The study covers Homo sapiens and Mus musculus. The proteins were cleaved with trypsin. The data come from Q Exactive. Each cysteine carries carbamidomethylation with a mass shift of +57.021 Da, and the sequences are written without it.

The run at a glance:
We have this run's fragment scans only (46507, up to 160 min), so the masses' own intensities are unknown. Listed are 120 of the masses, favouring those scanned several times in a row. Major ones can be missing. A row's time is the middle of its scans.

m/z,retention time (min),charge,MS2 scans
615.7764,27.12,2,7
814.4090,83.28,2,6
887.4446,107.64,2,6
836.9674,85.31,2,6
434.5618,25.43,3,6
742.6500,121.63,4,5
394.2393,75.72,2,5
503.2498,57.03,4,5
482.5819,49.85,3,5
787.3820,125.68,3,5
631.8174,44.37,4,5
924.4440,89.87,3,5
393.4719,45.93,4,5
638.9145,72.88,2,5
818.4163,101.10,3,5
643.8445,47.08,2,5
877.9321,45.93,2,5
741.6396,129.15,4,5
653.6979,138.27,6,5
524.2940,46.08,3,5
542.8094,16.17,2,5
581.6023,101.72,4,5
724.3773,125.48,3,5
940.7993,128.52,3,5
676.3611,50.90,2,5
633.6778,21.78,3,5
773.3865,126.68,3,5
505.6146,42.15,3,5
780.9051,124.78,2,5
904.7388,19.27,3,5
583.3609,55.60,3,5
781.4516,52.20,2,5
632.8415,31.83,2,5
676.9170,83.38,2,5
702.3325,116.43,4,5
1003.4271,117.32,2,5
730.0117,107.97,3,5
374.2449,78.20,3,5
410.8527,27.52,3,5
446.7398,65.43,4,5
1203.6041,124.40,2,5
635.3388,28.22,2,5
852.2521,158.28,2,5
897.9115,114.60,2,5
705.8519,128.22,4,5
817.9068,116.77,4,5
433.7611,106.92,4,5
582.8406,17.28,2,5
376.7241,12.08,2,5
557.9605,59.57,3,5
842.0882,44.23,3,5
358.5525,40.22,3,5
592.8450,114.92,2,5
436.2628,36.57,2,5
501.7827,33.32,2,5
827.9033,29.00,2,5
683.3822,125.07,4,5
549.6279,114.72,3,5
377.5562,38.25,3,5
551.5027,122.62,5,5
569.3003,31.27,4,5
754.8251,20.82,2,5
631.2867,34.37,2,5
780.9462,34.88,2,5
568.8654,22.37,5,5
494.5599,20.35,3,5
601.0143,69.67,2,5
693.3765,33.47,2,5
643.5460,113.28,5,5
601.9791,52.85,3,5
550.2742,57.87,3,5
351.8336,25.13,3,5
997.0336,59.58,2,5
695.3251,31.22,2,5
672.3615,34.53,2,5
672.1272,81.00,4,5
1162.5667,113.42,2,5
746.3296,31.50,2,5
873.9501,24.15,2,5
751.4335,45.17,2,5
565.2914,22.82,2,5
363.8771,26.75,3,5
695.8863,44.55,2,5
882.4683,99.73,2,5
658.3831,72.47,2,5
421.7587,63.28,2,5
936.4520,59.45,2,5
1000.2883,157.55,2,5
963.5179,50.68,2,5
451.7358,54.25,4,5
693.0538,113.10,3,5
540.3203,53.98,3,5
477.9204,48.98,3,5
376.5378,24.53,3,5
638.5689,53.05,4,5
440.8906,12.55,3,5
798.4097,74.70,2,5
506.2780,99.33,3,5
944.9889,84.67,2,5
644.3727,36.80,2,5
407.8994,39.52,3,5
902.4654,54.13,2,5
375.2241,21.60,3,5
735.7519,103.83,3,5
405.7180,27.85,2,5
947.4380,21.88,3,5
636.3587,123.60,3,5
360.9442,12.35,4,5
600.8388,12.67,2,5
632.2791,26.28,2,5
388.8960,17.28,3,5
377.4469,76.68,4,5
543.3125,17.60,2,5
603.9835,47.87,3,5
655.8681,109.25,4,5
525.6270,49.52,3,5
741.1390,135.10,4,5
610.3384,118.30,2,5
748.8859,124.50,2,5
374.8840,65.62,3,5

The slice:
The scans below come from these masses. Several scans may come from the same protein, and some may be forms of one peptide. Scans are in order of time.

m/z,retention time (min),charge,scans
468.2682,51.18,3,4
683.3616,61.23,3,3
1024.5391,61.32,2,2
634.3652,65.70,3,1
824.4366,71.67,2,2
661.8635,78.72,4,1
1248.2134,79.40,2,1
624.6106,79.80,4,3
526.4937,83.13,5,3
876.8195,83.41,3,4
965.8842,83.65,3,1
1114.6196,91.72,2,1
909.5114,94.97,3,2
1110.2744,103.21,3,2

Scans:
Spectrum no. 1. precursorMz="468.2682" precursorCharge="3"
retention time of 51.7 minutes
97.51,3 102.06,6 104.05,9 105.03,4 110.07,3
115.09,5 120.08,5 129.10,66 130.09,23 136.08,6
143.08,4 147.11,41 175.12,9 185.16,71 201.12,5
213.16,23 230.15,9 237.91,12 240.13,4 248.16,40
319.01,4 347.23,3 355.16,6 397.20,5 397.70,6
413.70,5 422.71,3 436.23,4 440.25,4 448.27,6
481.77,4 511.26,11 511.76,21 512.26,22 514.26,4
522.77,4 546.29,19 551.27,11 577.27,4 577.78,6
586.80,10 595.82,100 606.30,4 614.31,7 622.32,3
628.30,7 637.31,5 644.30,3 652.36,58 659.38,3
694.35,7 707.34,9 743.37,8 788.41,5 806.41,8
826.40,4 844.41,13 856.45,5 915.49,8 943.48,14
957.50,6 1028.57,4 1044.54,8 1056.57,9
Ion assignments: 102.06 Imm-E; 115.09 int(AA-28); 129.10 y1-18; 130.09 y1-17; 143.08 int(AA); 147.11 y1; 185.16 a2; 201.12 int(TV); 213.16 b2; 230.15 y2-18; 248.16 y2; 347.23 y3; 448.27 y4; 481.77 y9^2+; 546.29 y10^2+; 595.82 y11^2+; 652.36 y12^2+; 788.41 y8-18; 1028.57 a10; 1056.57 b10
Suggested sequence: VLVERSAAETVTK
Certainty: high, 99%
Other possibilities: n/a

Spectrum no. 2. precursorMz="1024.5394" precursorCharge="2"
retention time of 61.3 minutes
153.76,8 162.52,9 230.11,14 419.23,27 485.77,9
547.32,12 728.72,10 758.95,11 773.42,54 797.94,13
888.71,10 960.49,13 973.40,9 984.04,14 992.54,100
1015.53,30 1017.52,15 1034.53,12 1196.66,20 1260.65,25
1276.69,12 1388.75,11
Ion assignments: 230.11 b3; 419.23 y4; 547.32 y5; 773.42 y7; 992.54 prec-64^2+; 1015.53 b11; 1196.66 y12-64; 1260.65 y12; 1388.75 y13
Suggested sequence: SAAETVTKGGIM[+15.9949]LPEKSQGK
Certainty: fairly high, 90%
Other possibilities: n/a

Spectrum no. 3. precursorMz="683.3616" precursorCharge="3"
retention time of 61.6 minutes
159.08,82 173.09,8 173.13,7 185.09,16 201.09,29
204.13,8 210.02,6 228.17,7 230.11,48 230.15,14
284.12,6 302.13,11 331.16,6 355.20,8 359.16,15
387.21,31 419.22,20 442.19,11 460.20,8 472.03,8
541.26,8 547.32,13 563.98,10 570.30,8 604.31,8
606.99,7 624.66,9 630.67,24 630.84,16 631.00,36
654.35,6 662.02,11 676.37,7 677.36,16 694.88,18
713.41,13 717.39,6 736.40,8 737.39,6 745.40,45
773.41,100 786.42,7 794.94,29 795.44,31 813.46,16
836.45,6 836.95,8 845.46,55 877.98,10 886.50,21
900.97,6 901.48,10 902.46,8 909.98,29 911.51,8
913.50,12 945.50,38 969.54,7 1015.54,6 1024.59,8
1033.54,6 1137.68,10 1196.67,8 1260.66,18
The same neutral mass as scan 2, at another charge and at about the same time. The peaks in common include that scan's b3, b11, y4, y5, y7 and y12.
Ion assignments: 159.08 b2; 173.09 int(AE-28); 201.09 int(AE); 204.13 y2; 230.11 b3; 230.15 int(TK); 284.12 int(AET-18); 302.13 int(AET); 331.16 a4; 355.20 int(PEK); 359.16 b4; 387.21 y7^2+; 419.22 y4; 442.19 b5-18; 460.20 b5; 541.26 b6-18; 547.32 y5; 606.99 y17^3+; 630.67 y18^3+; 630.84 y12^2+; 631.00 y18^3+ M+1; 654.35 y19^3+; 662.02 prec-64^3+; 676.37 y6; 677.36 prec-18^3+; 694.88 y13^2+; 713.41 y14-64^2+; 736.40 y14-18^2+; 745.40 y14^2+; 773.41 y7; 786.42 y15-17^2+; 794.94 y15^2+; 795.44 y15^2+ M+1; 813.46 y16-64^2+; 836.45 y16-18^2+; 836.95 y16-17^2+; 845.46 y16^2+; 877.98 y17-64^2+; 886.50 y8; 900.97 y17-18^2+; 901.48 y17-18^2+ M+1; 902.46 b10; 909.98 y17^2+; 913.50 y18-64^2+; 945.50 y18^2+; 969.54 y9-64; 1015.54 b11; 1033.54 y9; 1196.67 y12-64; 1260.66 y12
Suggested sequence: SAAETVTKGGIM[+15.9949]LPEKSQGK
Certainty: high, 99%
Other possibilities: n/a

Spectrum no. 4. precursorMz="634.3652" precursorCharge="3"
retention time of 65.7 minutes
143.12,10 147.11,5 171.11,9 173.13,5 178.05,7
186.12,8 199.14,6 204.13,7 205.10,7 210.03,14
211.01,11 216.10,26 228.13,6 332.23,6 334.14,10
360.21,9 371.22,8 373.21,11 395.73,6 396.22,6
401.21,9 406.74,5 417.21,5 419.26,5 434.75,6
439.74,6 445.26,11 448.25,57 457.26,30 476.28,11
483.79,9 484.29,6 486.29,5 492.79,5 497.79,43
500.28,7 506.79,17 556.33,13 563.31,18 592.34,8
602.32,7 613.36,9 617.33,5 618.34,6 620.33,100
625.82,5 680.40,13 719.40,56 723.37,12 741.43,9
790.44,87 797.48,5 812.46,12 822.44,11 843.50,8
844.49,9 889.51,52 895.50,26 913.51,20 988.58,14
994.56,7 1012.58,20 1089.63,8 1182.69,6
Ion assignments: 143.12 int(VA-28); 147.11 y1; 171.11 int(VA); 186.12 y2-18; 199.14 int(VV); 204.13 y2; 216.10 b2; 228.13 int(AVG); 332.23 y3; 360.21 y8^2+; 371.22 b7^2+; 395.73 y9^2+; 401.21 b4; 406.74 b8^2+; 419.26 y4; 445.26 y10^2+; 448.25 b9-18^2+; 457.26 b9^2+; 476.28 y5; 497.79 b10-18^2+; 500.28 b5; 506.79 b10^2+; 556.33 b11^2+; 563.31 y6; 602.32 y7-18; 613.36 b6; 620.33 y7; 719.40 y8; 741.43 b7; 790.44 y9; 812.46 b8; 843.50 y18^2+; 889.51 y10; 895.50 b9-18; 913.51 b9; 988.58 y11; 994.56 b10-18; 1012.58 b10; 1089.63 y12; 1182.69 b12
Suggested sequence: SQGKVLQATVVAVGSGSKGK
Certainty: high, 99%
Other possibilities: n/a

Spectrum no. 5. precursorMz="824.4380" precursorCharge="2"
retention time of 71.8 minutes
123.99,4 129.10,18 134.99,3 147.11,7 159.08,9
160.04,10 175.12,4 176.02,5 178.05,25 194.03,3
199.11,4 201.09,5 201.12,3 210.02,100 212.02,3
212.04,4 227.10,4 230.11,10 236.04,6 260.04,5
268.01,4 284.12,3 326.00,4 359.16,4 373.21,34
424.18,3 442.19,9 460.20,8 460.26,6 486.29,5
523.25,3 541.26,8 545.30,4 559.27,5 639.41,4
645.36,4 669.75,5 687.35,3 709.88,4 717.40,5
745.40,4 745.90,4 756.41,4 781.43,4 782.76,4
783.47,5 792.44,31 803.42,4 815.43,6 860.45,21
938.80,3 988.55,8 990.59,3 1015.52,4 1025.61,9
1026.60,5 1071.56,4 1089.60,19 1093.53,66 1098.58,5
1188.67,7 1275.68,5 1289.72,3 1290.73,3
Compared with scan 3, this peptide measures about 400.20 Da lighter. The peaks in common include scan 3's b2, b3, b4 and b5. Moved by the same mass, divided by the ion's charge: that scan's y5 to 147.11 (y1 here), y7 to 373.21 (y3 here), y8 to 486.29 (y4 here), y12 to 860.45 (y8 here), y14^2+ to 545.30 (y10^2+ here).
Ion assignments: 129.10 y1-18; 147.11 y1; 159.08 b2; 230.11 b3; 359.16 b4; 373.21 y3; 442.19 b5-18; 460.20 b5; 486.29 y4; 541.26 b6-18; 545.30 y10^2+; 559.27 b6; 645.36 y12^2+; 709.88 y13^2+; 745.40 y14^2+; 745.90 y14^2+ M+1; 792.44 prec-64^2+; 815.43 prec-18^2+; 860.45 y8; 988.55 y9; 1089.60 y10; 1098.58 b12-64; 1188.67 y11; 1275.68 b13; 1289.72 y12; 1290.73 y12 M+1
Suggested sequence: SAAETVTKGGIM[+15.9949]LPEK
Certainty: high, 99%
Other possibilities: n/a

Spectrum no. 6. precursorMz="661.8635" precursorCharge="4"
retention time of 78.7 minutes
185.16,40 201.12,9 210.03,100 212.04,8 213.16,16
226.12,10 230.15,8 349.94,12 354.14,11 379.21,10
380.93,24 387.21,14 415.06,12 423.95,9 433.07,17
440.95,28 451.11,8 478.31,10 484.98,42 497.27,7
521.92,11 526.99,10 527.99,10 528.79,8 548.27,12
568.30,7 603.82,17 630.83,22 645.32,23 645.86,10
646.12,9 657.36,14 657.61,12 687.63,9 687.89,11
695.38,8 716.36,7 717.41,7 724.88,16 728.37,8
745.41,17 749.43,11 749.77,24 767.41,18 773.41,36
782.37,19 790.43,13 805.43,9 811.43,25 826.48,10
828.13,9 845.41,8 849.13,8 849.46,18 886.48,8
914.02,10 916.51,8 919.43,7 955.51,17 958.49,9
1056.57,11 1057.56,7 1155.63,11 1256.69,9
Against scan 3, the neutral mass is about 596.36 Da heavier. Shared peaks include that scan's y7, y7^2+, y8, y12^2+ and y14^2+. Shifted by that mass: scan 3's b3 to 826.48 (b8 here), b4 to 955.51 (b9 here), b5 to 1056.57 (b10 here).
Ion assignments: 185.16 a2; 213.16 b2; 387.21 y7^2+; 497.27 y14^3+; 528.79 b10^2+; 630.83 y12^2+; 645.86 prec-64^4+; 646.12 prec-64^4+ M+1; 657.36 prec-18^4+; 657.61 prec-17^4+; 745.41 y14^2+; 773.41 y7; 811.43 y23^3+; 826.48 b8; 849.13 y24^3+; 849.46 y24^3+ M+1; 886.48 y8; 955.51 b9; 1056.57 b10; 1155.63 b11; 1256.69 b12
Suggested sequence: VLVERSAAETVTKGGIM[+15.9949]LPEKSQGK
Certainty: fairly high, 90%
Other possibilities: n/a

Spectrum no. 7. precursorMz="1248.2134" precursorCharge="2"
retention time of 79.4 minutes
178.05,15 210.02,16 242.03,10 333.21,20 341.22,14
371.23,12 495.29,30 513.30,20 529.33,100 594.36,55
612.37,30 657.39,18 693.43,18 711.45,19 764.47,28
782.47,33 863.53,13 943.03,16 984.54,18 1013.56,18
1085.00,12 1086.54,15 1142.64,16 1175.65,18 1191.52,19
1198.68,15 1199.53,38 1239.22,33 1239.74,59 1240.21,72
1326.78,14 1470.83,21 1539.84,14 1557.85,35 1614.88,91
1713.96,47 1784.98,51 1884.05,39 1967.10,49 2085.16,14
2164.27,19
Ion assignments: 333.21 y3; 341.22 b3; 371.23 int(ATVV); 495.29 b5-18; 513.30 b5; 529.33 y5; 594.36 b6-18; 612.37 b6; 657.39 y6; 693.43 b7-18; 711.45 b7; 764.47 b8-18; 782.47 b8; 863.53 b9-18; 1013.56 y10; 1198.68 y12; 1239.22 prec-18^2+; 1326.78 y13; 1470.83 y15; 1539.84 y16-18; 1557.85 y16; 1614.88 y17; 1713.96 y18; 1784.98 y19; 1884.05 y20; 1967.10 b21
Suggested sequence: VLQATVVAVGSGSKGKGGEIQPVSVK
Certainty: high, 99%
Other possibilities: n/a

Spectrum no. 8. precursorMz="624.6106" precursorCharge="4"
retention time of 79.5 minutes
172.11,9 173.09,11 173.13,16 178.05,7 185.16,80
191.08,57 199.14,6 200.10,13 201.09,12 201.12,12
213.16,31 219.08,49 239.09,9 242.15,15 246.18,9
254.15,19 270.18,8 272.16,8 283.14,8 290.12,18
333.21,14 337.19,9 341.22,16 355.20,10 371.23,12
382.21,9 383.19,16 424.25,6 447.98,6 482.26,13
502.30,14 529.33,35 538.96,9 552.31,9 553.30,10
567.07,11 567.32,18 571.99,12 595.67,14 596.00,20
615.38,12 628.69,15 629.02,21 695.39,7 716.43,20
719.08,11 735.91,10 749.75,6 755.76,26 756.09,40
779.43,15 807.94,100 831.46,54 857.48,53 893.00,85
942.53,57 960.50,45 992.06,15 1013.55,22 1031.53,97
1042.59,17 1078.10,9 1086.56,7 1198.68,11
The same neutral mass as scan 7, at another charge and at about the same time. The peaks in common include that scan's b3, y3, y5 and y12.
Ion assignments: 172.11 int(QA-28); 173.09 int(AT); 173.13 int(TV-28); 185.16 a2; 199.14 int(VV); 200.10 int(QA); 201.12 int(TV); 213.16 b2; 242.15 int(LQ); 246.18 y2; 254.15 int(ATV-18); 270.18 int(VVA); 272.16 int(ATV); 333.21 y3; 341.22 b3; 371.23 int(ATVV); 529.33 y5; 538.96 y17^3+; 571.99 y18^3+; 595.67 y19^3+; 596.00 y19^3+ M+1; 628.69 y20^3+; 629.02 y20^3+ M+1; 695.39 y22^3+; 719.08 y23^3+; 735.91 y15^2+; 779.43 y16^2+; 807.94 y17^2+; 857.48 y18^2+; 893.00 y19^2+; 942.53 y20^2+; 992.06 y21^2+; 1042.59 y22^2+; 1078.10 y23^2+; 1198.68 y12
Suggested sequence: VLQATVVAVGSGSKGKGGEIQPVSVK
Certainty: high, 99%
Other possibilities: n/a

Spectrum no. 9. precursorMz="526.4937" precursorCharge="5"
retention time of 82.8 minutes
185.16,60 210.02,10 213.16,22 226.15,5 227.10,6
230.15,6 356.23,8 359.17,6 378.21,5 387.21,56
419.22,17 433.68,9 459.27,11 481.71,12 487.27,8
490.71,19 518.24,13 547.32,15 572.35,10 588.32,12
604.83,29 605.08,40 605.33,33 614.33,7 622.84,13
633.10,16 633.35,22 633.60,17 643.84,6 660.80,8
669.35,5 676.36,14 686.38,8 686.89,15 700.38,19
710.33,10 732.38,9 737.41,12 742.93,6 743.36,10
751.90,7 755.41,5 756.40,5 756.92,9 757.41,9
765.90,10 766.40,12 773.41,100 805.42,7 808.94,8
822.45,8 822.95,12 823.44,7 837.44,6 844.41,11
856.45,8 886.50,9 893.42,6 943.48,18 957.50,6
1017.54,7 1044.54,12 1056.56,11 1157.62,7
Against scan 6, the neutral mass is about 15.99 Da lighter. The peaks in common include scan 6's b2, b10, y7, y7^2+ and y8. Shifted by that mass, divided by the ion's charge: that scan's y12^2+ to 622.84, y14^2+ to 737.41.
Ion assignments: 185.16 a2; 213.16 b2; 227.10 int(PE); 230.15 int(TK); 356.23 int(KGGI); 359.17 int(GGIM); 378.21 y7-18^2+; 387.21 y7^2+; 419.22 y4; 547.32 y5; 614.33 y12-17^2+; 622.84 y12^2+; 676.36 y6; 686.89 y13^2+; 737.41 y14^2+; 755.41 y7-18; 773.41 y7; 886.50 y8; 1017.54 y9; 1056.56 b10
Suggested sequence: VLVERSAAETVTKGGIMLPEKSQGK
Certainty: fairly high, 90%
Other possibilities: n/a

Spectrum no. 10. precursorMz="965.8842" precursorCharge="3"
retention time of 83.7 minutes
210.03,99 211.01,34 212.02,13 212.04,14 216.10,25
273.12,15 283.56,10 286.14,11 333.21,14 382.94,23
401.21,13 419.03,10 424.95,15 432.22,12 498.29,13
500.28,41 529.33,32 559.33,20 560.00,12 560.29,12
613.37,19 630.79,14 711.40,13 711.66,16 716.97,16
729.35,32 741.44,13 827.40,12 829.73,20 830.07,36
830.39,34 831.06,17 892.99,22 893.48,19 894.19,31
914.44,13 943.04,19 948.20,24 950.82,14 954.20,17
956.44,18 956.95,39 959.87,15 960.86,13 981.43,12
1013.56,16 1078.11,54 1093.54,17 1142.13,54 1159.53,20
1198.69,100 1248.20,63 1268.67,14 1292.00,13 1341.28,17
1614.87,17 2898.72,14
Against scan 8, the neutral mass is about 400.22 Da heavier. Shared peaks include scan 8's y3, y5, y12, y19^2+ and y23^2+. Moved by the same mass: scan 8's b2 to 613.37 (b6 here), b3 to 741.44 (b7 here).
Ion assignments: 216.10 b2; 273.12 b3; 333.21 y3; 401.21 b4; 498.29 b10-17^2+; 500.28 b5; 529.33 y5; 613.37 b6; 741.44 b7; 892.99 y19^2+; 959.87 prec-18^3+; 1013.56 y10; 1078.11 y23^2+; 1142.13 y24^2+; 1198.69 y12; 1248.20 y26^2+; 1614.87 y17
Suggested sequence: SQGKVLQATVVAVGSGSKGKGGEIQPVSVK
Certainty: fairly high, 90%
Other possibilities: n/a

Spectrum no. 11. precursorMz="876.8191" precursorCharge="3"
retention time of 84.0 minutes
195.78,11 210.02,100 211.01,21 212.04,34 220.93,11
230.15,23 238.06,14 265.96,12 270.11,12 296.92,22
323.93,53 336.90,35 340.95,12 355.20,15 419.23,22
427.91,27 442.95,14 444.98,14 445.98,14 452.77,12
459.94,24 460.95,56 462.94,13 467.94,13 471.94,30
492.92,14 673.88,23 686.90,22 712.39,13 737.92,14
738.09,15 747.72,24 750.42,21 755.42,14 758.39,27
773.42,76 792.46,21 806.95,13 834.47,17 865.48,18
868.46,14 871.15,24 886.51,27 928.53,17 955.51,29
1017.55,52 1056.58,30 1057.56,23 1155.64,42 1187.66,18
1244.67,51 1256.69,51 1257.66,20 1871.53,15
The same neutral mass as scan 9, at another charge. Shared peaks include scan 9's b10, y4, y7, y8 and y9.
Ion assignments: 355.20 int(PEK); 419.23 y4; 755.42 y7-18; 773.42 y7; 871.15 prec-17^3+; 886.51 y8; 928.53 b18^2+; 1017.55 y9; 1056.58 b10; 1155.64 b11; 1187.66 y11; 1244.67 y12; 1256.69 b12
Suggested sequence: VLVERSAAETVTKGGIMLPEKSQGK
Certainty: fairly high, 90%
Other possibilities: n/a

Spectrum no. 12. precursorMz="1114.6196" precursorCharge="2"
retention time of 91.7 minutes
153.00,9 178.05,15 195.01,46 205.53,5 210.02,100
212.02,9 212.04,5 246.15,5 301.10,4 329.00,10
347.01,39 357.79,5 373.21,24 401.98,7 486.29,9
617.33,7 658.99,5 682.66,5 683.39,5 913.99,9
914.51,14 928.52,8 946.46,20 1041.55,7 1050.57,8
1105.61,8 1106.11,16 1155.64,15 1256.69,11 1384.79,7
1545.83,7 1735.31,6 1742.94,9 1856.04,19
Compared with scan 9, the neutral mass is about 400.21 Da lighter. Shifted by that mass: scan 9's y7 to 373.21 (y3 here), y8 to 486.29 (y4 here), y9 to 617.33 (y5 here).
Ion assignments: 373.21 y3; 486.29 y4; 617.33 y5; 928.52 b18^2+; 1041.55 b20^2+; 1105.61 prec-18^2+; 1106.11 prec-17^2+; 1155.64 b11; 1256.69 b12; 1384.79 b13; 1742.94 b17; 1856.04 b18
Suggested sequence: VLVERSAAETVTKGGIMLPEK
Certainty: fairly high, 90%
Other possibilities: n/a

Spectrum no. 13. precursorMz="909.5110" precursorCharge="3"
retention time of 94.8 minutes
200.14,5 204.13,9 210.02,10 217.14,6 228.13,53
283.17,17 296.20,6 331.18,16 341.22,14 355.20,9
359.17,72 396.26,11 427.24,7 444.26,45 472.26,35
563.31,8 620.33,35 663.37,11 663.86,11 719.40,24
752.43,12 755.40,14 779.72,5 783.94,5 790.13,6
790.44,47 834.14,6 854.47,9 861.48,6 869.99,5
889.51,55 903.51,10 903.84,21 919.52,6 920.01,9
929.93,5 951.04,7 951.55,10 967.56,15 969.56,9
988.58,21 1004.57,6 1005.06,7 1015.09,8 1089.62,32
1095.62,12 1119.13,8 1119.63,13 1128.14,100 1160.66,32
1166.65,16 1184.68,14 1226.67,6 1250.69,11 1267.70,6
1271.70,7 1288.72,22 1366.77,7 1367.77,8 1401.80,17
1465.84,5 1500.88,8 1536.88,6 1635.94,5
Against scan 4, this peptide measures about 825.44 Da heavier. Recurring here: that scan's y2, y6, y7, y8, y9, y10, y11 and y12. Shifted by that mass, divided by the ion's charge: scan 4's b4 to 1226.67 (b12 here), b7^2+ to 783.94 (b15^2+ here), b9^2+ to 869.99 (b17^2+ here), b10^2+ to 919.52 (b18^2+ here).
Ion assignments: 200.14 a3; 204.13 y2; 228.13 b3; 331.18 a4; 341.22 int(VLQ); 355.20 int(PEK); 359.17 b4; 444.26 a5; 472.26 b5; 563.31 y6; 620.33 y7; 663.37 b13^2+; 719.40 y8; 783.94 b15^2+; 790.44 y9; 861.48 b17-17^2+; 869.99 b17^2+; 889.51 y10; 903.51 prec-18^3+; 903.84 prec-17^3+; 919.52 b18^2+; 920.01 b18^2+ M+1; 951.04 y20^2+; 951.55 y20^2+ M+1; 988.58 y11; 1004.57 b20^2+; 1015.09 y21^2+; 1089.62 y12; 1119.13 y23-18^2+; 1119.63 y23-17^2+; 1128.14 y23^2+; 1160.66 y13; 1184.68 y24^2+; 1226.67 b12; 1271.70 y14-17; 1288.72 y14; 1401.80 y15; 1500.88 y16
Suggested sequence: GGIMLPEKSQGKVLQATVVAVGSGSKGK
Certainty: high, 99%
Other possibilities: n/a

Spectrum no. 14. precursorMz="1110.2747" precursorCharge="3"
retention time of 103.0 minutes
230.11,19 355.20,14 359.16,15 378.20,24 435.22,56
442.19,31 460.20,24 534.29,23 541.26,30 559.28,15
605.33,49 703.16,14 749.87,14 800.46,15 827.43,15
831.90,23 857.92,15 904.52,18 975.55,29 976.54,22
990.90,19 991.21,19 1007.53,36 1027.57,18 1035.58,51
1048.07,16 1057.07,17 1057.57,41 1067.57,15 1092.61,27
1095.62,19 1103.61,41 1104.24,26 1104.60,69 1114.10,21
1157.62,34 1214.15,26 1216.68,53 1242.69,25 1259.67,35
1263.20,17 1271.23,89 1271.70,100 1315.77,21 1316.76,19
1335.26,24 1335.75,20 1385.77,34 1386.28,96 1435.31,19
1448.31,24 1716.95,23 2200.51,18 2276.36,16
Against scan 3, the neutral mass is about 1280.74 Da heavier. The peaks in common include scan 3's b3, b4 and b5. Moved by the same mass, divided by the ion's charge: that scan's y12^2+ to 1271.23 (y26^2+ here), y13^2+ to 1335.26 (y27^2+ here), y14^2+ to 1385.77 (y28^2+ here), y15^2+ to 1435.31 (y29^2+ here).
Ion assignments: 230.11 b3; 355.20 int(PEK); 359.16 b4; 378.20 y4; 435.22 y5; 442.19 b5-18; 460.20 b5; 534.29 y6; 541.26 b6-18; 559.28 b6; 605.33 y7; 827.43 b9-18; 904.52 y10; 975.55 y11; 1007.53 b20^2+; 1035.58 y21^2+; 1048.07 b21-18^2+; 1057.07 b21^2+; 1057.57 b21^2+ M+1; 1103.61 y12; 1104.60 prec-17^3+; 1157.62 y23^2+; 1216.68 y13; 1242.69 y25^2+; 1259.67 b13; 1271.23 y26^2+; 1315.77 y14; 1335.26 y27^2+; 1385.77 y28^2+; 1386.28 y28^2+ M+1; 1435.31 y29^2+
Suggested sequence: SAAETVTKGGIMLPEKSQGKVLQATVVAVGSGSK
Certainty: high, 99%
Other possibilities: n/a

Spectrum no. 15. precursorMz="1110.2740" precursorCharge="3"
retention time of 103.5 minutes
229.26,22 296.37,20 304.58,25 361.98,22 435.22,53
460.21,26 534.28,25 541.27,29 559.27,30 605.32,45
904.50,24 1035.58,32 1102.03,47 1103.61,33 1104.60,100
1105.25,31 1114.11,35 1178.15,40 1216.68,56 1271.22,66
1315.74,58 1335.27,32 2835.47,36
Same precursor as scan 14 and at about the same time. Shared peaks include scan 14's y7, y10, y12, y13, y14, y21^2+, y26^2+ and y27^2+.
Ion assignments: 435.22 y5; 460.21 b5; 541.27 b6-18; 559.27 b6; 605.32 y7; 904.50 y10; 1035.58 y21^2+; 1103.61 y12; 1104.60 prec-17^3+; 1216.68 y13; 1271.22 y26^2+; 1315.74 y14; 1335.27 y27^2+
Suggested sequence: SAAETVTKGGIMLPEKSQGKVLQATVVAVGSGSK
Certainty: fairly high, 90%
Other possibilities: n/a

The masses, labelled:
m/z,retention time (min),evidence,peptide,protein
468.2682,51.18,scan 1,VLVERSAAETVTK,HSPE1
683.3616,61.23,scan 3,SAAETVTKGGIM[+15.9949]LPEKSQGK,HSPE1
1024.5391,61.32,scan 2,SAAETVTKGGIM[+15.9949]LPEKSQGK,HSPE1
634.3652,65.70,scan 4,SQGKVLQATVVAVGSGSKGK,HSPE1
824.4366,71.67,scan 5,SAAETVTKGGIM[+15.9949]LPEK,HSPE1
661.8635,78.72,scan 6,VLVERSAAETVTKGGIM[+15.9949]LPEKSQGK,HSPE1
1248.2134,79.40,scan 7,VLQATVVAVGSGSKGKGGEIQPVSVK,HSPE1
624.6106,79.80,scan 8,VLQATVVAVGSGSKGKGGEIQPVSVK,HSPE1
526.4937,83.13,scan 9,VLVERSAAETVTKGGIMLPEKSQGK,HSPE1
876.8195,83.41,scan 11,VLVERSAAETVTKGGIMLPEKSQGK,HSPE1
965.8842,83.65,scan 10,SQGKVLQATVVAVGSGSKGKGGEIQPVSVK,HSPE1
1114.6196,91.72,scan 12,VLVERSAAETVTKGGIMLPEK,HSPE1
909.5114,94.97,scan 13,GGIMLPEKSQGKVLQATVVAVGSGSKGK,HSPE1
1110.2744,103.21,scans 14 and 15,SAAETVTKGGIMLPEKSQGKVLQATVVAVGSGSK,HSPE1

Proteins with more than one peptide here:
- Scans 1, 2, 3, 4, 5, 6, 7, 8, 9, 10, 11, 12, 13, 14 and 15: 10 peptides of 10 kDa heat shock protein, mitochondrial (HSPE1, P61604). These scans cover residues 16-66 of its 102 residues.